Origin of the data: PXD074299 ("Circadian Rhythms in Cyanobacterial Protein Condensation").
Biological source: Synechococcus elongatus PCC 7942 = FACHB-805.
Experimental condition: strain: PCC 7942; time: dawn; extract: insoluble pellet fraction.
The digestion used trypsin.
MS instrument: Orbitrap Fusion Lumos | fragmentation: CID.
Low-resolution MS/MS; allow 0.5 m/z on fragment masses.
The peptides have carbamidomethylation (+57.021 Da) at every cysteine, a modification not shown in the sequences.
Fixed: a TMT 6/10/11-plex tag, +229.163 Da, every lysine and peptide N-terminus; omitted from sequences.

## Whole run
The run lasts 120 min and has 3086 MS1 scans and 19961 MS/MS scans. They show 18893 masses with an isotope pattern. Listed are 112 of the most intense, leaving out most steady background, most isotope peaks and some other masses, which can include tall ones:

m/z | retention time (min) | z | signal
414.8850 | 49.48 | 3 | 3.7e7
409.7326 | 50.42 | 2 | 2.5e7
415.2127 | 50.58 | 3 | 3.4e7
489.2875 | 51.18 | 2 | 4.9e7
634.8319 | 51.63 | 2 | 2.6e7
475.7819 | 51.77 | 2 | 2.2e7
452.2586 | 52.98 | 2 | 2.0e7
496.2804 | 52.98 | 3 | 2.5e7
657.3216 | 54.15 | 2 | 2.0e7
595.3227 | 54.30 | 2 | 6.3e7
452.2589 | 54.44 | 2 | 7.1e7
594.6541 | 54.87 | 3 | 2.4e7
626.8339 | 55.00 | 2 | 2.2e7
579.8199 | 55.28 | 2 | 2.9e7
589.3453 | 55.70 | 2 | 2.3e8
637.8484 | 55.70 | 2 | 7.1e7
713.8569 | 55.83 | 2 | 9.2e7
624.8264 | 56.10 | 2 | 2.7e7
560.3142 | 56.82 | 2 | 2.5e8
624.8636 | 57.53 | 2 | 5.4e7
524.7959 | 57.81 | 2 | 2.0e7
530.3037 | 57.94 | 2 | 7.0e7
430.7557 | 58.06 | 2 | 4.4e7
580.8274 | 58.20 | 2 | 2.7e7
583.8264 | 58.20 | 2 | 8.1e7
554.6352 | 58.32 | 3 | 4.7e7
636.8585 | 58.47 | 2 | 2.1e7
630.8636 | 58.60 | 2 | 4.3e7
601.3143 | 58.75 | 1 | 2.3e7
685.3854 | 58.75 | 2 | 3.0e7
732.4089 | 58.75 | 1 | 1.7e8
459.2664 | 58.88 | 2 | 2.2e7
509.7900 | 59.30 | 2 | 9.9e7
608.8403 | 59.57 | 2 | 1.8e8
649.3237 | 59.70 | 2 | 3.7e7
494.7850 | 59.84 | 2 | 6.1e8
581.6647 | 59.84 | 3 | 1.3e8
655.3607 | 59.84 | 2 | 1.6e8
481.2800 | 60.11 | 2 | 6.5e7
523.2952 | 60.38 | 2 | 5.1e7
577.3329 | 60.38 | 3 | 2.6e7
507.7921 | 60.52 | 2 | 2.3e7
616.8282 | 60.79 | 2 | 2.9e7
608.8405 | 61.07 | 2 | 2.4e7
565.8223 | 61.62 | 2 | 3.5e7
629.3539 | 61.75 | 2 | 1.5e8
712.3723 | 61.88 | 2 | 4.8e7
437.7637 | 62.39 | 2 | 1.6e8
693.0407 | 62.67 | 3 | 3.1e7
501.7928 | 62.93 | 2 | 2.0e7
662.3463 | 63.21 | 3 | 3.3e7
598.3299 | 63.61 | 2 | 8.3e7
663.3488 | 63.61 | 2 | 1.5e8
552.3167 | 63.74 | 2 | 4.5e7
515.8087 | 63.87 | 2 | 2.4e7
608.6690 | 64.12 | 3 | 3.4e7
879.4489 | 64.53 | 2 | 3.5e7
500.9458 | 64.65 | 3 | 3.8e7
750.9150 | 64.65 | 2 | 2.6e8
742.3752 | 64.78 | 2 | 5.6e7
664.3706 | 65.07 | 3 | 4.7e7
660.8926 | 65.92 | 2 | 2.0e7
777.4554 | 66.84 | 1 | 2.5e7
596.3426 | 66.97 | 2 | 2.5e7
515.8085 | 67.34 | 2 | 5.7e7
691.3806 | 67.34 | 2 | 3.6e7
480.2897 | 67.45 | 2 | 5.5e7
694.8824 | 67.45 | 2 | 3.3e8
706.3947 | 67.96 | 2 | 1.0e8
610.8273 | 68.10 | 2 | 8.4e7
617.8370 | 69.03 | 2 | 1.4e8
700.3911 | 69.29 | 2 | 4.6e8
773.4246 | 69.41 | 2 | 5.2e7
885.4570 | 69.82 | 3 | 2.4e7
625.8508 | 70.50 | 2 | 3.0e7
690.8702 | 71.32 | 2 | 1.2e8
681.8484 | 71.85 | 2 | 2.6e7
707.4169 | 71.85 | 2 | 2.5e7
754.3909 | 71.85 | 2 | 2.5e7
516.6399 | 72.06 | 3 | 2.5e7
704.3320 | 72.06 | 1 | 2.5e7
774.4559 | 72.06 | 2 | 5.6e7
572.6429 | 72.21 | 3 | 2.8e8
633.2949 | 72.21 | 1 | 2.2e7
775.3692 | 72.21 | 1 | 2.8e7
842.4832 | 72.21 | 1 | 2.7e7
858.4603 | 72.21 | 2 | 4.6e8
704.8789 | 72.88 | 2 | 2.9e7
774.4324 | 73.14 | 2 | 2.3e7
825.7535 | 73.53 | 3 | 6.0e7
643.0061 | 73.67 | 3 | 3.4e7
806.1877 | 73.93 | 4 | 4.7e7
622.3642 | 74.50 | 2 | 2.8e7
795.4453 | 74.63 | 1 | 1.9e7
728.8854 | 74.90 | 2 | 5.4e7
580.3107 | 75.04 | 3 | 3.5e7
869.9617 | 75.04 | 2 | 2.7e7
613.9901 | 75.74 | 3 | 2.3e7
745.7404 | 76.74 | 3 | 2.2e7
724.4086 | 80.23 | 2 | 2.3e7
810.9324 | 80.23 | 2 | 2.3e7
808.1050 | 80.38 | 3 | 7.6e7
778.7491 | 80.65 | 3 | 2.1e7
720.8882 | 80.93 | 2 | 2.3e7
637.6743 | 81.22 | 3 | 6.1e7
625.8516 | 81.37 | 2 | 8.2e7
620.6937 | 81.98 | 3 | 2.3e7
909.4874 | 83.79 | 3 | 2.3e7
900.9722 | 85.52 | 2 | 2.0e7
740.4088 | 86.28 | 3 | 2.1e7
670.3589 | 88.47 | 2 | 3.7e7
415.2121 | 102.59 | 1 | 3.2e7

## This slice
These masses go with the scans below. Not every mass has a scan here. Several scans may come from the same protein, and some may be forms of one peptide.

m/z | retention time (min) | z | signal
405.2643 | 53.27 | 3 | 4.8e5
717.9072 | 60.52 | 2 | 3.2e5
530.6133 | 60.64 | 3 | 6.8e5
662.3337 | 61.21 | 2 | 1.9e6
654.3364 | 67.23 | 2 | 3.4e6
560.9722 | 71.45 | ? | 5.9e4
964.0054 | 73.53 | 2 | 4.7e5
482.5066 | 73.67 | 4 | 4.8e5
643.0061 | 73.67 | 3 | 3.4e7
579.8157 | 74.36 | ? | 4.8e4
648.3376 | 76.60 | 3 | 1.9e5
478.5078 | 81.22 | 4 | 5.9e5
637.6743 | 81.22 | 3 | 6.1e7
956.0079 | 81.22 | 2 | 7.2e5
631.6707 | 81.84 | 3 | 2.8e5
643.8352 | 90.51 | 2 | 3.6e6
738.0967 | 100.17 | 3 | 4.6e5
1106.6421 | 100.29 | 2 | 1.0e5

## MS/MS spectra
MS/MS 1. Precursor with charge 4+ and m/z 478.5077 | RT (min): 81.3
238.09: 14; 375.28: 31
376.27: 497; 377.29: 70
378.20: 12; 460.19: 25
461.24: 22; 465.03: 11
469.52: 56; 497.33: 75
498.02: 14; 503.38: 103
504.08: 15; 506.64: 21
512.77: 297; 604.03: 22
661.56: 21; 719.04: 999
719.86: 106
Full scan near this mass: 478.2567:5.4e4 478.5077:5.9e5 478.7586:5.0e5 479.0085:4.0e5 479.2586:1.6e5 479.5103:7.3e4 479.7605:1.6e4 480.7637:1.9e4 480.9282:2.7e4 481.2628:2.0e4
Assignment: FVDTVHMFDDVK [high]
Source protein: D-fructose 1,6-bisphosphatase class 2/sedoheptulose 1,7-bisphosphatase (Synpcc7942_0505, Q31QY2)
Peak annotations:
238.09: 14 (unassigned); 375.28: 31 (unassigned)
376.27: 497 (y1+); 377.29: 70 (unassigned)
378.20: 12 (unassigned); 460.19: 25 (unassigned)
461.24: 22 (unassigned); 465.03: 11 (unassigned)
469.52: 56 (unassigned); 497.33: 75 (unassigned)
498.02: 14 (unassigned); 503.38: 103 (unassigned)
504.08: 15 (unassigned); 506.64: 21 (unassigned)
512.77: 297 (unassigned); 604.03: 22 (b8++)
661.56: 21 (unassigned); 719.04: 999 (b10++)
719.86: 106 (unassigned)

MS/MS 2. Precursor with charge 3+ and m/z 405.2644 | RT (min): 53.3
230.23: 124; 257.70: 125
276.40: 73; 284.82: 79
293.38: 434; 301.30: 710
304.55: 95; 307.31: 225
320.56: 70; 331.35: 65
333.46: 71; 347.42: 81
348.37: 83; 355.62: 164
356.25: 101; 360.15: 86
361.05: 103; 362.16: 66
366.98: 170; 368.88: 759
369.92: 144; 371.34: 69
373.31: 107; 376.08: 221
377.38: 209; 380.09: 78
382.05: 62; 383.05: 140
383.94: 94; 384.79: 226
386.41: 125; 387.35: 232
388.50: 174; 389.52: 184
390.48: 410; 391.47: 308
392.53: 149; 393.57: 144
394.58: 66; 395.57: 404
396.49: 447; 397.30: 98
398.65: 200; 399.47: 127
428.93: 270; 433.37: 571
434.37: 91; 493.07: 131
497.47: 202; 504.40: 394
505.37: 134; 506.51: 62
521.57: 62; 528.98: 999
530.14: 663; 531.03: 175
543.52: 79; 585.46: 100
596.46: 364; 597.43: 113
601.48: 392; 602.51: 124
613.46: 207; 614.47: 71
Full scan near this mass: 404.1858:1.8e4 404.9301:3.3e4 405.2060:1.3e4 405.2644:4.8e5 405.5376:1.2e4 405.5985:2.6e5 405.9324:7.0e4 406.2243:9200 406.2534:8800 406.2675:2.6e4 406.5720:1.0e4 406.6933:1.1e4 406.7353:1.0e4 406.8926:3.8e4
Assignment: RAGVPAGK [high]
Source protein: D-fructose 1,6-bisphosphatase class 2/sedoheptulose 1,7-bisphosphatase (Synpcc7942_0505, Q31QY2)
Peak annotations:
230.23: 124 (unassigned); 257.70: 125 (b3++)
276.40: 73 (unassigned); 284.82: 79 (unassigned)
293.38: 434 (unassigned); 301.30: 710 (y4++)
304.55: 95 (unassigned); 307.31: 225 (b4++)
320.56: 70 (unassigned); 331.35: 65 (unassigned)
333.46: 71 (unassigned); 347.42: 81 (unassigned)
348.37: 83 (unassigned); 355.62: 164 (unassigned)
356.25: 101 (unassigned); 360.15: 86 (unassigned)
361.05: 103 (unassigned); 362.16: 66 (unassigned)
366.98: 170 (unassigned); 368.88: 759 (unassigned)
369.92: 144 (unassigned); 371.34: 69 (unassigned)
373.31: 107 (unassigned); 376.08: 221 (unassigned)
377.38: 209 (unassigned); 380.09: 78 (unassigned)
382.05: 62 (unassigned); 383.05: 140 (unassigned)
383.94: 94 (unassigned); 384.79: 226 (unassigned)
386.41: 125 (b1+); 387.35: 232 (unassigned)
388.50: 174 (unassigned); 389.52: 184 (unassigned)
390.48: 410 (unassigned); 391.47: 308 (unassigned)
392.53: 149 (unassigned); 393.57: 144 (unassigned)
394.58: 66 (unassigned); 395.57: 404 (unassigned)
396.49: 447 (unassigned); 397.30: 98 (unassigned)
398.65: 200 (unassigned); 399.47: 127 (unassigned)
428.93: 270 (unassigned); 433.37: 571 (y2+)
434.37: 91 (y2+ 13C); 493.07: 131 (unassigned)
497.47: 202 (unassigned); 504.40: 394 (y3+)
505.37: 134 (y3+ 13C); 506.51: 62 (unassigned)
521.57: 62 (unassigned); 528.98: 999 (unassigned)
530.14: 663 (unassigned); 531.03: 175 (unassigned)
543.52: 79 (unassigned); 585.46: 100 (unassigned)
596.46: 364 (unassigned); 597.43: 113 (unassigned)
601.48: 392 (y4+); 602.51: 124 (y4+ 13C)
613.46: 207 (b4+); 614.47: 71 (b4+ 13C)

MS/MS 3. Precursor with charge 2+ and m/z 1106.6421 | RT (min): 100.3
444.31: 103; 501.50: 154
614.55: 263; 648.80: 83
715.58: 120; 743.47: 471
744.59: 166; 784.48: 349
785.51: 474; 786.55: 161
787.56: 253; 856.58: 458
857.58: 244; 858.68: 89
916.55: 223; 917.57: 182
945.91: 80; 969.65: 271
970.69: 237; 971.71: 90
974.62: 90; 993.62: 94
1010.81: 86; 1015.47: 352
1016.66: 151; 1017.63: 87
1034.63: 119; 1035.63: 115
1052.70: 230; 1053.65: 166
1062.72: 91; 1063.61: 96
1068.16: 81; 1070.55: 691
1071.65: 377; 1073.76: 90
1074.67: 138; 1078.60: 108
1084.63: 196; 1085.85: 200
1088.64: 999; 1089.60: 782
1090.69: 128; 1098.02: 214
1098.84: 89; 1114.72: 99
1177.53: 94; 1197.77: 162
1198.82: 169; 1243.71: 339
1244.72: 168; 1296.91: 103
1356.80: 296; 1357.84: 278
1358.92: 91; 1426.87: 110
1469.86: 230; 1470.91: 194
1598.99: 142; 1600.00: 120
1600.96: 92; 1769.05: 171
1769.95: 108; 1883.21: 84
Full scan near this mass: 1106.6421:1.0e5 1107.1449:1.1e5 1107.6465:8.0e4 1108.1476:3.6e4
Assignment: TIGLEIIEVVEQAAIASAR [high]
Source protein: D-fructose 1,6-bisphosphatase class 2/sedoheptulose 1,7-bisphosphatase (Synpcc7942_0505, Q31QY2)
Peak annotations:
444.31: 103 (b2+); 501.50: 154 (b3+)
614.55: 263 (b4+); 648.80: 83 (unassigned)
715.58: 120 (a5+); 743.47: 471 (b5+)
744.59: 166 (b5+ 13C); 784.48: 349 (unassigned)
785.51: 474 (unassigned); 786.55: 161 (unassigned)
787.56: 253 (y8+); 856.58: 458 (b6+)
857.58: 244 (b6+ 13C); 858.68: 89 (unassigned)
916.55: 223 (y9+); 917.57: 182 (unassigned)
945.91: 80 (unassigned); 969.65: 271 (b7+)
970.69: 237 (unassigned); 971.71: 90 (unassigned)
974.62: 90 (unassigned); 993.62: 94 (unassigned)
1010.81: 86 (unassigned); 1015.47: 352 (y10+)
1016.66: 151 (y10+ 13C); 1017.63: 87 (unassigned)
1034.63: 119 (unassigned); 1035.63: 115 (unassigned)
1052.70: 230 (unassigned); 1053.65: 166 (unassigned)
1062.72: 91 (unassigned); 1063.61: 96 (unassigned)
1068.16: 81 (unassigned); 1070.55: 691 (unassigned)
1071.65: 377 (unassigned); 1073.76: 90 (unassigned)
1074.67: 138 (unassigned); 1078.60: 108 (unassigned)
1084.63: 196 (unassigned); 1085.85: 200 (unassigned)
1088.64: 999 (unassigned); 1089.60: 782 (unassigned)
1090.69: 128 (unassigned); 1098.02: 214 (unassigned)
1098.84: 89 (unassigned); 1114.72: 99 (y11+)
1177.53: 94 (unassigned); 1197.77: 162 (b9+)
1198.82: 169 (unassigned); 1243.71: 339 (y12+)
1244.72: 168 (y12+ 13C); 1296.91: 103 (b10+)
1356.80: 296 (y13+); 1357.84: 278 (y13+ 13C)
1358.92: 91 (unassigned); 1426.87: 110 (unassigned)
1469.86: 230 (y14+); 1470.91: 194 (y14+ 13C)
1598.99: 142 (y15+); 1600.00: 120 (y15+ 13C)
1600.96: 92 (unassigned); 1769.05: 171 (y17+)
1769.95: 108 (y17+ 13C); 1883.21: 84 (unassigned)

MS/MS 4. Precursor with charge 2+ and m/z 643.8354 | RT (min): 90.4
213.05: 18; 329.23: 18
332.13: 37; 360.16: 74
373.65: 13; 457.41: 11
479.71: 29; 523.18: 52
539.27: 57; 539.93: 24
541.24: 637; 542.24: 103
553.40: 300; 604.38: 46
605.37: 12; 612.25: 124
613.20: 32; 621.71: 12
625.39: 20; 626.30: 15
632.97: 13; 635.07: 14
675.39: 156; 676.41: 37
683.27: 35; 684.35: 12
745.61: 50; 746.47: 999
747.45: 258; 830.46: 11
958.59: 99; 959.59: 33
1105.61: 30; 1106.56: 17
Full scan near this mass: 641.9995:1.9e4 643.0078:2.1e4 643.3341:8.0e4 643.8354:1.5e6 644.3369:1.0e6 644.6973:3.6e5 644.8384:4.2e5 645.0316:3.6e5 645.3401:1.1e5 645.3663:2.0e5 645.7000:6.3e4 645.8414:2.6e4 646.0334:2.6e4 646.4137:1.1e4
Assignment: GGLFAAPDFY [high]
Source protein: D-fructose 1,6-bisphosphatase class 2/sedoheptulose 1,7-bisphosphatase (Synpcc7942_0505, Q31QY2)
Peak annotations:
213.05: 18 (unassigned); 329.23: 18 (y2+)
332.13: 37 (unassigned); 360.16: 74 (unassigned)
373.65: 13 (unassigned); 457.41: 11 (unassigned)
479.71: 29 (unassigned); 523.18: 52 (y4-H2O+)
539.27: 57 (unassigned); 539.93: 24 (unassigned)
541.24: 637 (y4+); 542.24: 103 (y4+ 13C)
553.40: 300 (unassigned); 604.38: 46 (b4+)
605.37: 12 (b4+ 13C); 612.25: 124 (y5+)
613.20: 32 (y5+ 13C); 621.71: 12 (unassigned)
625.39: 20 (unassigned); 626.30: 15 (unassigned)
632.97: 13 (unassigned); 635.07: 14 (unassigned)
675.39: 156 (b5+); 676.41: 37 (b5+ 13C)
683.27: 35 (y6+); 684.35: 12 (y6+ 13C)
745.61: 50 (unassigned); 746.47: 999 (b6+)
747.45: 258 (b6+ 13C); 830.46: 11 (unassigned)
958.59: 99 (b8+); 959.59: 33 (b8+ 13C)
1105.61: 30 (b9+); 1106.56: 17 (b9+ 13C)

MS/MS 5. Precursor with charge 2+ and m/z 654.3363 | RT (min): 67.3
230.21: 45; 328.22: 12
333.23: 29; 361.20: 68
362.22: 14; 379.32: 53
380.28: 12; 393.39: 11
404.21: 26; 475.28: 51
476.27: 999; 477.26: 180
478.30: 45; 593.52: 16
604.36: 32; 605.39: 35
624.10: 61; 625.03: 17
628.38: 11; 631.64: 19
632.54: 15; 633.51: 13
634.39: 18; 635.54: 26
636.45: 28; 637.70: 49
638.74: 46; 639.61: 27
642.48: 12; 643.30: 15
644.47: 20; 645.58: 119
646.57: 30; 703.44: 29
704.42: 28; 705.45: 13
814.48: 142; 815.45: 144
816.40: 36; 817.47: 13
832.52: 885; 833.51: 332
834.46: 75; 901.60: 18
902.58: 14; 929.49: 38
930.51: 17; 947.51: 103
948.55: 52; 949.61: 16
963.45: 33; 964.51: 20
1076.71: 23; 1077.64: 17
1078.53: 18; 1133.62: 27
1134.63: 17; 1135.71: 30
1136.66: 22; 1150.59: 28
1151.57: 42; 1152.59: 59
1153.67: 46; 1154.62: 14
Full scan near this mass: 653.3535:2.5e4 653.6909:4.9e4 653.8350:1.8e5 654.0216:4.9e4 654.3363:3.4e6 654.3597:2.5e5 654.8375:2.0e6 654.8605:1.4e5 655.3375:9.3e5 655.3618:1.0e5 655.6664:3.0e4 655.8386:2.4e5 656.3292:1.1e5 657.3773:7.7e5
Assignment: MNQ(+0.98)VEMLGR [fairly high]
Source protein: D-fructose 1,6-bisphosphatase class 2/sedoheptulose 1,7-bisphosphatase (Synpcc7942_0505, Q31QY2)
Peak annotations:
230.21: 45 (unassigned); 328.22: 12 (unassigned)
333.23: 29 (a1+); 361.20: 68 (b1+)
362.22: 14 (b1+ 13C); 379.32: 53 (unassigned)
380.28: 12 (unassigned); 393.39: 11 (unassigned)
404.21: 26 (unassigned); 475.28: 51 (b2+)
476.27: 999 (y4+); 477.26: 180 (y4+ 13C)
478.30: 45 (unassigned); 593.52: 16 (unassigned)
604.36: 32 (b3+); 605.39: 35 (y5+)
624.10: 61 (unassigned); 625.03: 17 (unassigned)
628.38: 11 (unassigned); 631.64: 19 (unassigned)
632.54: 15 (unassigned); 633.51: 13 (unassigned)
634.39: 18 (unassigned); 635.54: 26 (unassigned)
636.45: 28 (unassigned); 637.70: 49 (unassigned)
638.74: 46 (unassigned); 639.61: 27 (unassigned)
642.48: 12 (unassigned); 643.30: 15 (unassigned)
644.47: 20 (unassigned); 645.58: 119 (precursor-H2O++)
646.57: 30 (unassigned); 703.44: 29 (b4+)
704.42: 28 (unassigned); 705.45: 13 (unassigned)
814.48: 142 (b5-H2O+); 815.45: 144 (b5-NH3+ or y7-H2O+)
816.40: 36 (unassigned); 817.47: 13 (unassigned)
832.52: 885 (b5+); 833.51: 332 (unassigned)
834.46: 75 (unassigned); 901.60: 18 (unassigned)
902.58: 14 (unassigned); 929.49: 38 (y8-H2O+)
930.51: 17 (unassigned); 947.51: 103 (y8+)
948.55: 52 (y8+ 13C); 949.61: 16 (unassigned)
963.45: 33 (b6+); 964.51: 20 (b6+ 13C)
1076.71: 23 (b7+); 1077.64: 17 (b7+ 13C)
1078.53: 18 (unassigned); 1133.62: 27 (b8+)
1134.63: 17 (b8+ 13C); 1135.71: 30 (unassigned)
1136.66: 22 (unassigned); 1150.59: 28 (unassigned)
1151.57: 42 (unassigned); 1152.59: 59 (unassigned)
1153.67: 46 (unassigned); 1154.62: 14 (unassigned)

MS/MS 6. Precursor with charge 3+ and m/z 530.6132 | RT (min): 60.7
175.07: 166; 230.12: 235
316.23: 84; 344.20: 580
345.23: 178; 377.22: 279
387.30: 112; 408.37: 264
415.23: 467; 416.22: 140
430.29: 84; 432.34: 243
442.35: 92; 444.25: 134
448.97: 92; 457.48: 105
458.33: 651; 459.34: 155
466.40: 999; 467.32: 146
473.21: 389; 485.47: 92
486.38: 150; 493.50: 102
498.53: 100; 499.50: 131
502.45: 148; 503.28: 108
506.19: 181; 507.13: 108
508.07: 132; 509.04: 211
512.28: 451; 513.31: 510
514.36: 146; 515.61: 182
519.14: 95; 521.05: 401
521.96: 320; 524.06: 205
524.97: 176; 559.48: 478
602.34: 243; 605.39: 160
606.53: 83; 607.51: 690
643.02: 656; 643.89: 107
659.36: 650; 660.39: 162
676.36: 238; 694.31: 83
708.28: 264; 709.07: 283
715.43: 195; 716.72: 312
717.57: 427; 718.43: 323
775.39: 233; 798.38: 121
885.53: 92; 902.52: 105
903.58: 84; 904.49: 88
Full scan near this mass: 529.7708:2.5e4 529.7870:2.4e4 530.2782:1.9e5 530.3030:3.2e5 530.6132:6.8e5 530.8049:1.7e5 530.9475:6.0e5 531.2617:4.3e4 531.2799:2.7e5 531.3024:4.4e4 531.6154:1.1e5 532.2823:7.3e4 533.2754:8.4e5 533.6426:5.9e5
Assignment: NEADRVAVEAMR [high]
Source protein: D-fructose 1,6-bisphosphatase class 2/sedoheptulose 1,7-bisphosphatase (Synpcc7942_0505, Q31QY2)
Peak annotations:
175.07: 166 (y1+); 230.12: 235 (unassigned)
316.23: 84 (a1+); 344.20: 580 (b1+)
345.23: 178 (unassigned); 377.22: 279 (y3+)
387.30: 112 (unassigned); 408.37: 264 (b5++)
415.23: 467 (unassigned); 416.22: 140 (unassigned)
430.29: 84 (unassigned); 432.34: 243 (unassigned)
442.35: 92 (unassigned); 444.25: 134 (unassigned)
448.97: 92 (unassigned); 457.48: 105 (unassigned)
458.33: 651 (unassigned); 459.34: 155 (unassigned)
466.40: 999 (y8++); 467.32: 146 (unassigned)
473.21: 389 (b2+); 485.47: 92 (unassigned)
486.38: 150 (unassigned); 493.50: 102 (b7++)
498.53: 100 (unassigned); 499.50: 131 (unassigned)
502.45: 148 (unassigned); 503.28: 108 (unassigned)
506.19: 181 (y4+); 507.13: 108 (unassigned)
508.07: 132 (unassigned); 509.04: 211 (unassigned)
512.28: 451 (unassigned); 513.31: 510 (unassigned)
514.36: 146 (unassigned); 515.61: 182 (unassigned)
519.14: 95 (unassigned); 521.05: 401 (unassigned)
521.96: 320 (unassigned); 524.06: 205 (y9++)
524.97: 176 (unassigned); 559.48: 478 (y10++)
602.34: 243 (unassigned); 605.39: 160 (y5+)
606.53: 83 (y5+ 13C); 607.51: 690 (b9++)
643.02: 656 (b10++); 643.89: 107 (unassigned)
659.36: 650 (b4+); 660.39: 162 (b4+ 13C)
676.36: 238 (y6+); 694.31: 83 (unassigned)
708.28: 264 (b11++); 709.07: 283 (unassigned)
715.43: 195 (unassigned); 716.72: 312 (unassigned)
717.57: 427 (unassigned); 718.43: 323 (unassigned)
775.39: 233 (y7+); 798.38: 121 (b5-NH3+)
885.53: 92 (unassigned); 902.52: 105 (unassigned)
903.58: 84 (unassigned); 904.49: 88 (unassigned)

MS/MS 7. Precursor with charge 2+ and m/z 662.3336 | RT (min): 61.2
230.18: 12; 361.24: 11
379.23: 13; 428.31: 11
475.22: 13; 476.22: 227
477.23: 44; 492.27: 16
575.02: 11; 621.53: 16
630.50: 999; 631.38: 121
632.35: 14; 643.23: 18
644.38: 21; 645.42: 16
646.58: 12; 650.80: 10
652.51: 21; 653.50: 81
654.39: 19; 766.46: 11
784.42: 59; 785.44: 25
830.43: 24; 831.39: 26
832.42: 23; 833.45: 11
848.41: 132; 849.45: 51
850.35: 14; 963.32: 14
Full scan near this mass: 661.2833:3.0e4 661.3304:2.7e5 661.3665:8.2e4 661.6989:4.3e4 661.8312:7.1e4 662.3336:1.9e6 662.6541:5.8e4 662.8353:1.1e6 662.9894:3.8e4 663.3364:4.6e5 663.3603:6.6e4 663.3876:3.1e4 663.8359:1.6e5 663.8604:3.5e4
Assignment: MN(+0.98)QVEM(+15.99)LGR [high]
Source protein: D-fructose 1,6-bisphosphatase class 2/sedoheptulose 1,7-bisphosphatase (Synpcc7942_0505, Q31QY2)
Peak annotations:
230.18: 12 (unassigned); 361.24: 11 (unassigned)
379.23: 13 (unassigned); 428.31: 11 (unassigned)
475.22: 13 (unassigned); 476.22: 227 (b2+)
477.23: 44 (b2+ 13C); 492.27: 16 (unassigned)
575.02: 11 (unassigned); 621.53: 16 (unassigned)
630.50: 999 (unassigned); 631.38: 121 (unassigned)
632.35: 14 (unassigned); 643.23: 18 (unassigned)
644.38: 21 (unassigned); 645.42: 16 (unassigned)
646.58: 12 (unassigned); 650.80: 10 (unassigned)
652.51: 21 (unassigned); 653.50: 81 (precursor-H2O++)
654.39: 19 (unassigned); 766.46: 11 (unassigned)
784.42: 59 (unassigned); 785.44: 25 (unassigned)
830.43: 24 (y7-H2O+); 831.39: 26 (y7-NH3+)
832.42: 23 (b5+); 833.45: 11 (b5+ 13C)
848.41: 132 (y7+); 849.45: 51 (y7+ 13C)
850.35: 14 (unassigned); 963.32: 14 (unassigned)

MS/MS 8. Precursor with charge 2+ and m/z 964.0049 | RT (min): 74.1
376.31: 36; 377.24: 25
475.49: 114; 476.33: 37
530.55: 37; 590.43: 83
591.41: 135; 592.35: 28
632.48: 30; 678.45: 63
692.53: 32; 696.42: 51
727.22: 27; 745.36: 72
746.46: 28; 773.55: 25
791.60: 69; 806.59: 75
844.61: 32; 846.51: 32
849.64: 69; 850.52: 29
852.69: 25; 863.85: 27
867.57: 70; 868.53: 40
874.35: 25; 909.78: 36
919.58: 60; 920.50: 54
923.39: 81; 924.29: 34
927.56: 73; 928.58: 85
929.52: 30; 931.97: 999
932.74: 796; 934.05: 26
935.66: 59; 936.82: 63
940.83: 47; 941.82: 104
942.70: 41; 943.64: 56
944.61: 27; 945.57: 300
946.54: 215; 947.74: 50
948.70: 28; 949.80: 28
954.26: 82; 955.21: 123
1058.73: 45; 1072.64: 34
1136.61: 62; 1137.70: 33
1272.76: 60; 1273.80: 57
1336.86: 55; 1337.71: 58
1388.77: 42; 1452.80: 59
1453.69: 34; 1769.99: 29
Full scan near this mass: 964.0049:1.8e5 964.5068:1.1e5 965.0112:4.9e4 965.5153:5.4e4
Assignment: FVDTVHM(+15.99)FDDVK [fairly high]
Source protein: D-fructose 1,6-bisphosphatase class 2/sedoheptulose 1,7-bisphosphatase (Synpcc7942_0505, Q31QY2)
Peak annotations:
376.31: 36 (y1+); 377.24: 25 (unassigned)
475.49: 114 (y2+); 476.33: 37 (b2+)
530.55: 37 (unassigned); 590.43: 83 (y3+)
591.41: 135 (b3+); 592.35: 28 (b3+ 13C)
632.48: 30 (unassigned); 678.45: 63 (unassigned)
692.53: 32 (b4+); 696.42: 51 (unassigned)
727.22: 27 (unassigned); 745.36: 72 (unassigned)
746.46: 28 (unassigned); 773.55: 25 (b5-H2O+)
791.60: 69 (b5+); 806.59: 75 (unassigned)
844.61: 32 (unassigned); 846.51: 32 (unassigned)
849.64: 69 (unassigned); 850.52: 29 (unassigned)
852.69: 25 (unassigned); 863.85: 27 (unassigned)
867.57: 70 (unassigned); 868.53: 40 (unassigned)
874.35: 25 (unassigned); 909.78: 36 (unassigned)
919.58: 60 (unassigned); 920.50: 54 (unassigned)
923.39: 81 (unassigned); 924.29: 34 (unassigned)
927.56: 73 (unassigned); 928.58: 85 (b6+)
929.52: 30 (b6+ 13C); 931.97: 999 (unassigned)
932.74: 796 (unassigned); 934.05: 26 (unassigned)
935.66: 59 (unassigned); 936.82: 63 (unassigned)
940.83: 47 (unassigned); 941.82: 104 (unassigned)
942.70: 41 (unassigned); 943.64: 56 (unassigned)
944.61: 27 (unassigned); 945.57: 300 (unassigned)
946.54: 215 (unassigned); 947.74: 50 (unassigned)
948.70: 28 (unassigned); 949.80: 28 (unassigned)
954.26: 82 (unassigned); 955.21: 123 (precursor-H2O++)
1058.73: 45 (unassigned); 1072.64: 34 (unassigned)
1136.61: 62 (y7+); 1137.70: 33 (y7+ 13C)
1272.76: 60 (unassigned); 1273.80: 57 (unassigned)
1336.86: 55 (y9+); 1337.71: 58 (b9+)
1388.77: 42 (unassigned); 1452.80: 59 (b10+)
1453.69: 34 (b10+ 13C); 1769.99: 29 (unassigned)

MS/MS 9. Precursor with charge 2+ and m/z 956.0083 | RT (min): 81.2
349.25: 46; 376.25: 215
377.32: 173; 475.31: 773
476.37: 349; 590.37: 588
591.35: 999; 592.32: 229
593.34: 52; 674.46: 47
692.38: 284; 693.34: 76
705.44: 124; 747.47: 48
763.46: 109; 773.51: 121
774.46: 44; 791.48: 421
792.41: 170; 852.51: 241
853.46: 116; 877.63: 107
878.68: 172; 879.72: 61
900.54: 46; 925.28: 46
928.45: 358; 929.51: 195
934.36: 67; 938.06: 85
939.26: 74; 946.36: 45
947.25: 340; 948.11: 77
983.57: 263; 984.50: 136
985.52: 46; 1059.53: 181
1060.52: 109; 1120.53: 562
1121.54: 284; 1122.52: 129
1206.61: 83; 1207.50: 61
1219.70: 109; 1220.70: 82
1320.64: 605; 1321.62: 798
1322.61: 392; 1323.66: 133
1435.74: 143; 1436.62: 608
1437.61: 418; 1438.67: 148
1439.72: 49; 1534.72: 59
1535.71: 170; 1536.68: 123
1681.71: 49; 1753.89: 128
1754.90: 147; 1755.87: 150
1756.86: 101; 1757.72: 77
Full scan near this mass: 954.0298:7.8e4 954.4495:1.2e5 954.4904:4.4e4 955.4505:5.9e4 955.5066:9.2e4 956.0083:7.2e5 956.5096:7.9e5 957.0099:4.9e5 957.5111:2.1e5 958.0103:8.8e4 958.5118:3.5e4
Relative to scan 8, this peptide measures about 15.99 Da lighter. The peaks in common include that scan's b3+, b4+, b5+, b6+, y1+, y2+ and y3+. Moved by the same mass: that scan's b9+ to 1321.62, b10+ to 1436.62, y7+ to 1120.53, y9+ to 1320.64.
Assignment: FVDTVHMFDDVK [high]
Source protein: D-fructose 1,6-bisphosphatase class 2/sedoheptulose 1,7-bisphosphatase (Synpcc7942_0505, Q31QY2)
Peak annotations:
349.25: 46 (a1+); 376.25: 215 (y1+)
377.32: 173 (unassigned); 475.31: 773 (y2+)
476.37: 349 (unassigned); 590.37: 588 (y3+)
591.35: 999 (b3+); 592.32: 229 (b3+ 13C)
593.34: 52 (unassigned); 674.46: 47 (b4-H2O+)
692.38: 284 (b4+); 693.34: 76 (b4+ 13C)
705.44: 124 (y4+); 747.47: 48 (unassigned)
763.46: 109 (a5+); 773.51: 121 (b5-H2O+)
774.46: 44 (b5-H2O+ 13C); 791.48: 421 (b5+)
792.41: 170 (b5+ 13C); 852.51: 241 (y5+)
853.46: 116 (y5+ 13C); 877.63: 107 (unassigned)
878.68: 172 (unassigned); 879.72: 61 (unassigned)
900.54: 46 (a6+); 925.28: 46 (unassigned)
928.45: 358 (b6+); 929.51: 195 (b6+ 13C)
934.36: 67 (unassigned); 938.06: 85 (unassigned)
939.26: 74 (unassigned); 946.36: 45 (unassigned)
947.25: 340 (precursor-H2O++); 948.11: 77 (unassigned)
983.57: 263 (y6+); 984.50: 136 (y6+ 13C)
985.52: 46 (unassigned); 1059.53: 181 (b7+)
1060.52: 109 (b7+ 13C); 1120.53: 562 (y7+)
1121.54: 284 (y7+ 13C); 1122.52: 129 (unassigned)
1206.61: 83 (b8+); 1207.50: 61 (b8+ 13C)
1219.70: 109 (y8+); 1220.70: 82 (y8+ 13C)
1320.64: 605 (y9+); 1321.62: 798 (b9+)
1322.61: 392 (b9+ 13C); 1323.66: 133 (unassigned)
1435.74: 143 (y10+); 1436.62: 608 (b10+)
1437.61: 418 (b10+ 13C); 1438.67: 148 (unassigned)
1439.72: 49 (unassigned); 1534.72: 59 (y11+)
1535.71: 170 (b11+); 1536.68: 123 (b11+ 13C)
1681.71: 49 (unassigned); 1753.89: 128 (unassigned)
1754.90: 147 (unassigned); 1755.87: 150 (unassigned)
1756.86: 101 (unassigned); 1757.72: 77 (unassigned)

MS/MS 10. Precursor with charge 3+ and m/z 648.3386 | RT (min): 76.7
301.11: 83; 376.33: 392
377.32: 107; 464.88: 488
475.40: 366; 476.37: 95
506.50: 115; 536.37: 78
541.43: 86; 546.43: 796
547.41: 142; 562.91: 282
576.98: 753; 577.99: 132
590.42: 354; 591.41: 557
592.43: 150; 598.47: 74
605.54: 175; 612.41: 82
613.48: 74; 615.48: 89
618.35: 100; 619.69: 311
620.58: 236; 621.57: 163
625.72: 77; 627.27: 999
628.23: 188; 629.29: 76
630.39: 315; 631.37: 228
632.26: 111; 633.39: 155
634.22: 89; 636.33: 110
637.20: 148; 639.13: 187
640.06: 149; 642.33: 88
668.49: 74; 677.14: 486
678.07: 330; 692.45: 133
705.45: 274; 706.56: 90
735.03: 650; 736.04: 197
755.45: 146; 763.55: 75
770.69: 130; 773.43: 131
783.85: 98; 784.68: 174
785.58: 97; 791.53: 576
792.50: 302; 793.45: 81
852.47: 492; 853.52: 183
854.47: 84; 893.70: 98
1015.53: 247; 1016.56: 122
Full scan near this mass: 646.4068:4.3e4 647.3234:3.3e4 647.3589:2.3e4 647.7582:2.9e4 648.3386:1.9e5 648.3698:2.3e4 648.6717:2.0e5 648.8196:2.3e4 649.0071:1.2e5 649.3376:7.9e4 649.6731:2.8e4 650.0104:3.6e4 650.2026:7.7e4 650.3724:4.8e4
Relative to scan 9, this peptide measures about 31.99 Da heavier. The peaks in common include scan 9's b3+, b4+, b5+, y1+, y2+, y3+, y4+ and y5+. Moved by the same mass: that scan's y6+ to 1015.53.
Assignment: FVDTVHM(+31.99)FDDVK [fairly high]
Source protein: D-fructose 1,6-bisphosphatase class 2/sedoheptulose 1,7-bisphosphatase (Synpcc7942_0505, Q31QY2)
Peak annotations:
301.11: 83 (unassigned); 376.33: 392 (y1+)
377.32: 107 (unassigned); 464.88: 488 (b6++)
475.40: 366 (y2+); 476.37: 95 (unassigned)
506.50: 115 (unassigned); 536.37: 78 (unassigned)
541.43: 86 (unassigned); 546.43: 796 (b7++)
547.41: 142 (unassigned); 562.91: 282 (unassigned)
576.98: 753 (y7++); 577.99: 132 (unassigned)
590.42: 354 (y3+); 591.41: 557 (b3+)
592.43: 150 (b3+ 13C); 598.47: 74 (unassigned)
605.54: 175 (unassigned); 612.41: 82 (unassigned)
613.48: 74 (unassigned); 615.48: 89 (unassigned)
618.35: 100 (unassigned); 619.69: 311 (b8++)
620.58: 236 (unassigned); 621.57: 163 (unassigned)
625.72: 77 (unassigned); 627.27: 999 (unassigned)
628.23: 188 (unassigned); 629.29: 76 (unassigned)
630.39: 315 (unassigned); 631.37: 228 (unassigned)
632.26: 111 (unassigned); 633.39: 155 (unassigned)
634.22: 89 (unassigned); 636.33: 110 (unassigned)
637.20: 148 (unassigned); 639.13: 187 (unassigned)
640.06: 149 (unassigned); 642.33: 88 (unassigned)
668.49: 74 (unassigned); 677.14: 486 (y9++)
678.07: 330 (unassigned); 692.45: 133 (b4+)
705.45: 274 (y4+); 706.56: 90 (y4+ 13C)
735.03: 650 (b10++); 736.04: 197 (unassigned)
755.45: 146 (unassigned); 763.55: 75 (a5+)
770.69: 130 (unassigned); 773.43: 131 (unassigned)
783.85: 98 (y11++); 784.68: 174 (b11++)
785.58: 97 (unassigned); 791.53: 576 (b5+)
792.50: 302 (b5+ 13C); 793.45: 81 (unassigned)
852.47: 492 (y5+); 853.52: 183 (y5+ 13C)
854.47: 84 (unassigned); 893.70: 98 (unassigned)
1015.53: 247 (y6+); 1016.56: 122 (y6+ 13C)

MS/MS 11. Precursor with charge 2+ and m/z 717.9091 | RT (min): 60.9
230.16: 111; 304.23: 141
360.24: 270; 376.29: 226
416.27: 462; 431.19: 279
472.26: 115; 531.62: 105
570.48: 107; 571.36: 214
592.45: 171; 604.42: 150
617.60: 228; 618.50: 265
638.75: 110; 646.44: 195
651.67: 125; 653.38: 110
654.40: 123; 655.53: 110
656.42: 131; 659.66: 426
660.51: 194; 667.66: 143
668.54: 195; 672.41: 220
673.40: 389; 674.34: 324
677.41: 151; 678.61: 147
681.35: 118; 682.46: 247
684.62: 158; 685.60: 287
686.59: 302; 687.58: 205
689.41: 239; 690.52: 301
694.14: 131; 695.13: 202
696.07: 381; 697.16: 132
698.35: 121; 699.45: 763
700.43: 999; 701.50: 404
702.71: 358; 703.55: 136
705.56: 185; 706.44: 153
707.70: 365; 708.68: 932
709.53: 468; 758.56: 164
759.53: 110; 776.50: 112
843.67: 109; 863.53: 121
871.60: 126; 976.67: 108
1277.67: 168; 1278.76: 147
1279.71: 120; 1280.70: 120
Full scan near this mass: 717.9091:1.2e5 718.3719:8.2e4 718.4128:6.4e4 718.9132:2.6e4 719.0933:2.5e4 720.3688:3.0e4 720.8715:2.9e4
Assignment: TQSLVISSQSR [fairly high]
Source protein: D-fructose 1,6-bisphosphatase class 2/sedoheptulose 1,7-bisphosphatase (Synpcc7942_0505, Q31QY2)
Peak annotations:
230.16: 111 (unassigned); 304.23: 141 (unassigned)
360.24: 270 (unassigned); 376.29: 226 (unassigned)
416.27: 462 (unassigned); 431.19: 279 (a2+)
472.26: 115 (unassigned); 531.62: 105 (unassigned)
570.48: 107 (unassigned); 571.36: 214 (unassigned)
592.45: 171 (unassigned); 604.42: 150 (unassigned)
617.60: 228 (unassigned); 618.50: 265 (unassigned)
638.75: 110 (unassigned); 646.44: 195 (unassigned)
651.67: 125 (unassigned); 653.38: 110 (unassigned)
654.40: 123 (unassigned); 655.53: 110 (unassigned)
656.42: 131 (unassigned); 659.66: 426 (b4+)
660.51: 194 (b4+ 13C); 667.66: 143 (unassigned)
668.54: 195 (unassigned); 672.41: 220 (unassigned)
673.40: 389 (unassigned); 674.34: 324 (unassigned)
677.41: 151 (y6+); 678.61: 147 (unassigned)
681.35: 118 (unassigned); 682.46: 247 (unassigned)
684.62: 158 (unassigned); 685.60: 287 (unassigned)
686.59: 302 (unassigned); 687.58: 205 (unassigned)
689.41: 239 (unassigned); 690.52: 301 (unassigned)
694.14: 131 (unassigned); 695.13: 202 (unassigned)
696.07: 381 (unassigned); 697.16: 132 (unassigned)
698.35: 121 (unassigned); 699.45: 763 (unassigned)
700.43: 999 (unassigned); 701.50: 404 (unassigned)
702.71: 358 (unassigned); 703.55: 136 (unassigned)
705.56: 185 (unassigned); 706.44: 153 (unassigned)
707.70: 365 (unassigned); 708.68: 932 (precursor-H2O++)
709.53: 468 (unassigned); 758.56: 164 (b5+)
759.53: 110 (unassigned); 776.50: 112 (y7+)
843.67: 109 (unassigned); 863.53: 121 (unassigned)
871.60: 126 (b6+); 976.67: 108 (y9+)
1277.67: 168 (unassigned); 1278.76: 147 (unassigned)
1279.71: 120 (unassigned); 1280.70: 120 (unassigned)

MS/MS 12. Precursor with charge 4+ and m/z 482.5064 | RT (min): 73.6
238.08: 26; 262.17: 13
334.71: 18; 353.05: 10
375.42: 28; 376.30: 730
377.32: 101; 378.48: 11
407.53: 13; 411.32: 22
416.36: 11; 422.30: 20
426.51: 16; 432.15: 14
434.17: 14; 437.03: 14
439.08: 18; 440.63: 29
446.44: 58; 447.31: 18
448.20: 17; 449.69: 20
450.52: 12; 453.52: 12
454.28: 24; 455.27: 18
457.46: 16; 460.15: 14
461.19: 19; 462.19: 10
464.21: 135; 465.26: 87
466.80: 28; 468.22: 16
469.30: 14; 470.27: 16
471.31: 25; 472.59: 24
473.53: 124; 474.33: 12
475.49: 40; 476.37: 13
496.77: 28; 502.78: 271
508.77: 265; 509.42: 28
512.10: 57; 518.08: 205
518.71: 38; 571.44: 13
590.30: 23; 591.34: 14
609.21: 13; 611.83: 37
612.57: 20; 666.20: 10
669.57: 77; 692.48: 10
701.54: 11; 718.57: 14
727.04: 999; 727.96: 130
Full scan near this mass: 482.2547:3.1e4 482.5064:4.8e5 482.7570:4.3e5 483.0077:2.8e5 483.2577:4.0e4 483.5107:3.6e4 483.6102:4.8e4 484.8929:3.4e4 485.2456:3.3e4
The same neutral mass as scan 8, in a different charge state and at about the same time. Shared peaks include scan 8's y1+, y2+ and y3+.
Assignment: FVDTVHM(+15.99)FDDVK [high]
Source protein: D-fructose 1,6-bisphosphatase class 2/sedoheptulose 1,7-bisphosphatase (Synpcc7942_0505, Q31QY2)
Peak annotations:
238.08: 26 (unassigned); 262.17: 13 (unassigned)
334.71: 18 (unassigned); 353.05: 10 (unassigned)
375.42: 28 (unassigned); 376.30: 730 (y1+)
377.32: 101 (unassigned); 378.48: 11 (unassigned)
407.53: 13 (unassigned); 411.32: 22 (unassigned)
416.36: 11 (unassigned); 422.30: 20 (unassigned)
426.51: 16 (unassigned); 432.15: 14 (unassigned)
434.17: 14 (unassigned); 437.03: 14 (unassigned)
439.08: 18 (unassigned); 440.63: 29 (unassigned)
446.44: 58 (unassigned); 447.31: 18 (unassigned)
448.20: 17 (unassigned); 449.69: 20 (unassigned)
450.52: 12 (unassigned); 453.52: 12 (unassigned)
454.28: 24 (unassigned); 455.27: 18 (unassigned)
457.46: 16 (unassigned); 460.15: 14 (unassigned)
461.19: 19 (unassigned); 462.19: 10 (unassigned)
464.21: 135 (unassigned); 465.26: 87 (unassigned)
466.80: 28 (unassigned); 468.22: 16 (unassigned)
469.30: 14 (unassigned); 470.27: 16 (unassigned)
471.31: 25 (unassigned); 472.59: 24 (unassigned)
473.53: 124 (unassigned); 474.33: 12 (unassigned)
475.49: 40 (y2+); 476.37: 13 (unassigned)
496.77: 28 (unassigned); 502.78: 271 (unassigned)
508.77: 265 (unassigned); 509.42: 28 (unassigned)
512.10: 57 (unassigned); 518.08: 205 (y11+++)
518.71: 38 (unassigned); 571.44: 13 (unassigned)
590.30: 23 (y3+); 591.34: 14 (unassigned)
609.21: 13 (unassigned); 611.83: 37 (b8++)
612.57: 20 (unassigned); 666.20: 10 (unassigned)
669.57: 77 (unassigned); 692.48: 10 (unassigned)
701.54: 11 (unassigned); 718.57: 14 (unassigned)
727.04: 999 (unassigned); 727.96: 130 (unassigned)

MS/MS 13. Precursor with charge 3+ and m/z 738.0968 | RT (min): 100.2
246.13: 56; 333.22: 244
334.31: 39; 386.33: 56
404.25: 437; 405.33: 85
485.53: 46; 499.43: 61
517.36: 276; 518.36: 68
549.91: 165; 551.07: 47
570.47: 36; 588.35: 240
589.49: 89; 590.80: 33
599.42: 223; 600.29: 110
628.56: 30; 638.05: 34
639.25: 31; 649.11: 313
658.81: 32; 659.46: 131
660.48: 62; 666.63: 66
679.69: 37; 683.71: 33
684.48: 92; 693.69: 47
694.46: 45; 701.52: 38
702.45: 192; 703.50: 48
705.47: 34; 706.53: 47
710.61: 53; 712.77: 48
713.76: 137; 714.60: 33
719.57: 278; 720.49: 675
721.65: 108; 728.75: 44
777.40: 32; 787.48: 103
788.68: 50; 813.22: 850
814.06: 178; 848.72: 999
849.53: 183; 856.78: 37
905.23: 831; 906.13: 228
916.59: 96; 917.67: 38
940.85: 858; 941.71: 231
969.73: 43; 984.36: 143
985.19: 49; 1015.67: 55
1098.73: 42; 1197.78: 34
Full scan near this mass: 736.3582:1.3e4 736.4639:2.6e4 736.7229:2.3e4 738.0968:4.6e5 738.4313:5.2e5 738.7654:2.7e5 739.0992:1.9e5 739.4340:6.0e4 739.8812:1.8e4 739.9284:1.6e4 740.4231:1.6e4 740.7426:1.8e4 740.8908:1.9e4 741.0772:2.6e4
Same neutral mass as scan 3, at another charge and at about the same time. Recurring here: scan 3's b7+, b9+, y8+, y9+ and y10+.
Assignment: TIGLEIIEVVEQAAIASAR [high]
Source protein: D-fructose 1,6-bisphosphatase class 2/sedoheptulose 1,7-bisphosphatase (Synpcc7942_0505, Q31QY2)
Peak annotations:
246.13: 56 (y2+); 333.22: 244 (y3+)
334.31: 39 (unassigned); 386.33: 56 (y4-H2O+)
404.25: 437 (y4+); 405.33: 85 (y4+ 13C)
485.53: 46 (unassigned); 499.43: 61 (unassigned)
517.36: 276 (y5+); 518.36: 68 (y5+ 13C)
549.91: 165 (unassigned); 551.07: 47 (unassigned)
570.47: 36 (y6-H2O+); 588.35: 240 (y6+)
589.49: 89 (y6+ 13C); 590.80: 33 (unassigned)
599.42: 223 (b9++); 600.29: 110 (unassigned)
628.56: 30 (unassigned); 638.05: 34 (unassigned)
639.25: 31 (unassigned); 649.11: 313 (b10++)
658.81: 32 (unassigned); 659.46: 131 (y7+)
660.48: 62 (y7+ 13C); 666.63: 66 (unassigned)
679.69: 37 (unassigned); 683.71: 33 (unassigned)
684.48: 92 (unassigned); 693.69: 47 (unassigned)
694.46: 45 (unassigned); 701.52: 38 (unassigned)
702.45: 192 (unassigned); 703.50: 48 (unassigned)
705.47: 34 (unassigned); 706.53: 47 (unassigned)
710.61: 53 (unassigned); 712.77: 48 (unassigned)
713.76: 137 (b11++); 714.60: 33 (unassigned)
719.57: 278 (unassigned); 720.49: 675 (unassigned)
721.65: 108 (unassigned); 728.75: 44 (unassigned)
777.40: 32 (b12++); 787.48: 103 (y8+)
788.68: 50 (unassigned); 813.22: 850 (b13++)
814.06: 178 (unassigned); 848.72: 999 (b14++)
849.53: 183 (unassigned); 856.78: 37 (unassigned)
905.23: 831 (b15++); 906.13: 228 (unassigned)
916.59: 96 (y9+); 917.67: 38 (y9+ 13C)
940.85: 858 (b16++); 941.71: 231 (unassigned)
969.73: 43 (b7+); 984.36: 143 (b17++)
985.19: 49 (unassigned); 1015.67: 55 (y10+)
1098.73: 42 (b8+); 1197.78: 34 (b9+)

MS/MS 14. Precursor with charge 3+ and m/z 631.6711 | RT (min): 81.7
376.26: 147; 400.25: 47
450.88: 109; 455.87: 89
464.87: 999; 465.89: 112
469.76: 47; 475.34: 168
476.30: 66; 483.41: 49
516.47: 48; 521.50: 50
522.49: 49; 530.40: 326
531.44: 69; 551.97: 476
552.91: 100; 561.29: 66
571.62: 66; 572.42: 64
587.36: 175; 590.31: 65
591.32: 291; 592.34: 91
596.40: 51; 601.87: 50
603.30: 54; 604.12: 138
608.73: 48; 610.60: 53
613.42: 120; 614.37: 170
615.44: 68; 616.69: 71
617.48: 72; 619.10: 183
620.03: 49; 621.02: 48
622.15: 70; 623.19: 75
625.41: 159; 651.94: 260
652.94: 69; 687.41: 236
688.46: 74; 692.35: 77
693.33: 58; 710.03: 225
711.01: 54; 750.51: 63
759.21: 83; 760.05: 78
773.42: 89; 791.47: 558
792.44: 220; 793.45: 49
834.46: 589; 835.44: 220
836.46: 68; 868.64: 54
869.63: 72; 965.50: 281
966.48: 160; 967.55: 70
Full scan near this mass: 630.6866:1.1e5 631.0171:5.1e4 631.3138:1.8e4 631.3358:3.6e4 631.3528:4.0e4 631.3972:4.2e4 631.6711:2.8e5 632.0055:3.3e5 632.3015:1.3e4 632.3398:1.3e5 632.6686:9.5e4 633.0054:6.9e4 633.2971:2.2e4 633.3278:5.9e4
Relative to scan 1, this peptide measures about 18.01 Da lighter. Shared peaks include that scan's b8++ and y1+. Moved by the same mass, divided by the ion's charge: scan 1's b10++ to 710.03.
Assignment: FVDTVHMFD(-18.01)DVK [low]; alternatively FVDTVHMFDD(-18.01)VK [very low]
Localization is not certain.
Source protein: D-fructose 1,6-bisphosphatase class 2/sedoheptulose 1,7-bisphosphatase (Synpcc7942_0505, Q31QY2)
Peak annotations (best match):
376.26: 147 (y1+); 400.25: 47 (unassigned)
450.88: 109 (unassigned); 455.87: 89 (b6-H2O++)
464.87: 999 (b6++); 465.89: 112 (unassigned)
469.76: 47 (unassigned); 475.34: 168 (y2+)
476.30: 66 (unassigned); 483.41: 49 (y6++)
516.47: 48 (unassigned); 521.50: 50 (unassigned)
522.49: 49 (unassigned); 530.40: 326 (b7++)
531.44: 69 (unassigned); 551.97: 476 (y7++)
552.91: 100 (unassigned); 561.29: 66 (unassigned)
571.62: 66 (unassigned); 572.42: 64 (unassigned)
587.36: 175 (unassigned); 590.31: 65 (y3+)
591.32: 291 (b3+); 592.34: 91 (b3+ 13C)
596.40: 51 (unassigned); 601.87: 50 (unassigned)
603.30: 54 (unassigned); 604.12: 138 (b8++)
608.73: 48 (unassigned); 610.60: 53 (unassigned)
613.42: 120 (unassigned); 614.37: 170 (unassigned)
615.44: 68 (unassigned); 616.69: 71 (unassigned)
617.48: 72 (unassigned); 619.10: 183 (unassigned)
620.03: 49 (unassigned); 621.02: 48 (unassigned)
622.15: 70 (unassigned); 623.19: 75 (unassigned)
625.41: 159 (unassigned); 651.94: 260 (y9++)
652.94: 69 (unassigned); 687.41: 236 (y4+)
688.46: 74 (y4+ 13C); 692.35: 77 (b4+)
693.33: 58 (unassigned); 710.03: 225 (b10++)
711.01: 54 (unassigned); 750.51: 63 (unassigned)
759.21: 83 (y11++ or b11++); 760.05: 78 (unassigned)
773.42: 89 (b5-H2O+); 791.47: 558 (b5+)
792.44: 220 (b5+ 13C); 793.45: 49 (unassigned)
834.46: 589 (y5+); 835.44: 220 (y5+ 13C)
836.46: 68 (unassigned); 868.64: 54 (unassigned)
869.63: 72 (unassigned); 965.50: 281 (y6+)
966.48: 160 (y6+ 13C); 967.55: 70 (unassigned)

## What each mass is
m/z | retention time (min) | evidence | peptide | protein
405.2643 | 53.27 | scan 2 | RAGVPAGK | Synpcc7942_0505
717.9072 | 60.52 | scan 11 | TQSLVISSQSR | Synpcc7942_0505
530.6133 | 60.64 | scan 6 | NEADRVAVEAMR | Synpcc7942_0505
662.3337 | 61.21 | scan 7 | MN(+0.98)QVEM(+15.99)LGR | Synpcc7942_0505
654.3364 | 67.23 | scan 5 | MNQ(+0.98)VEMLGR | Synpcc7942_0505
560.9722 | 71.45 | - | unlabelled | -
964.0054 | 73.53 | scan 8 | FVDTVHM(+15.99)FDDVK | Synpcc7942_0505
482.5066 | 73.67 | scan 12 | FVDTVHM(+15.99)FDDVK | Synpcc7942_0505
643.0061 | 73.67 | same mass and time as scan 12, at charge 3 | FVDTVHM(+15.99)FDDVK | Synpcc7942_0505
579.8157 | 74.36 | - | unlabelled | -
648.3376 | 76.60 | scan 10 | FVDTVHM(+31.99)FDDVK | Synpcc7942_0505
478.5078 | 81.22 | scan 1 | FVDTVHMFDDVK | Synpcc7942_0505
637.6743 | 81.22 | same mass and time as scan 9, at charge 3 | FVDTVHMFDDVK | Synpcc7942_0505
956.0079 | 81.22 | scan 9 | FVDTVHMFDDVK | Synpcc7942_0505
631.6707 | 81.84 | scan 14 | FVDTVHMFD(-18.01)DVK (site uncertain) | Synpcc7942_0505
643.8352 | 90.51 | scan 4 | GGLFAAPDFY | Synpcc7942_0505
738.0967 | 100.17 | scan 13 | TIGLEIIEVVEQAAIASAR | Synpcc7942_0505
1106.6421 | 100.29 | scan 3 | TIGLEIIEVVEQAAIASAR | Synpcc7942_0505

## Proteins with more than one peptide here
- Scans 1, 2, 3, 4, 5, 6, 7, 8, 9, 10, 11, 12, 13 and 14: 7 peptides of D-fructose 1,6-bisphosphatase class 2/sedoheptulose 1,7-bisphosphatase (Synpcc7942_0505, Q31QY2). These scans cover residues 4-22, 30-41, 44-52, 81-88, 122-131, 315-325 and 329-340 of its 345 residues.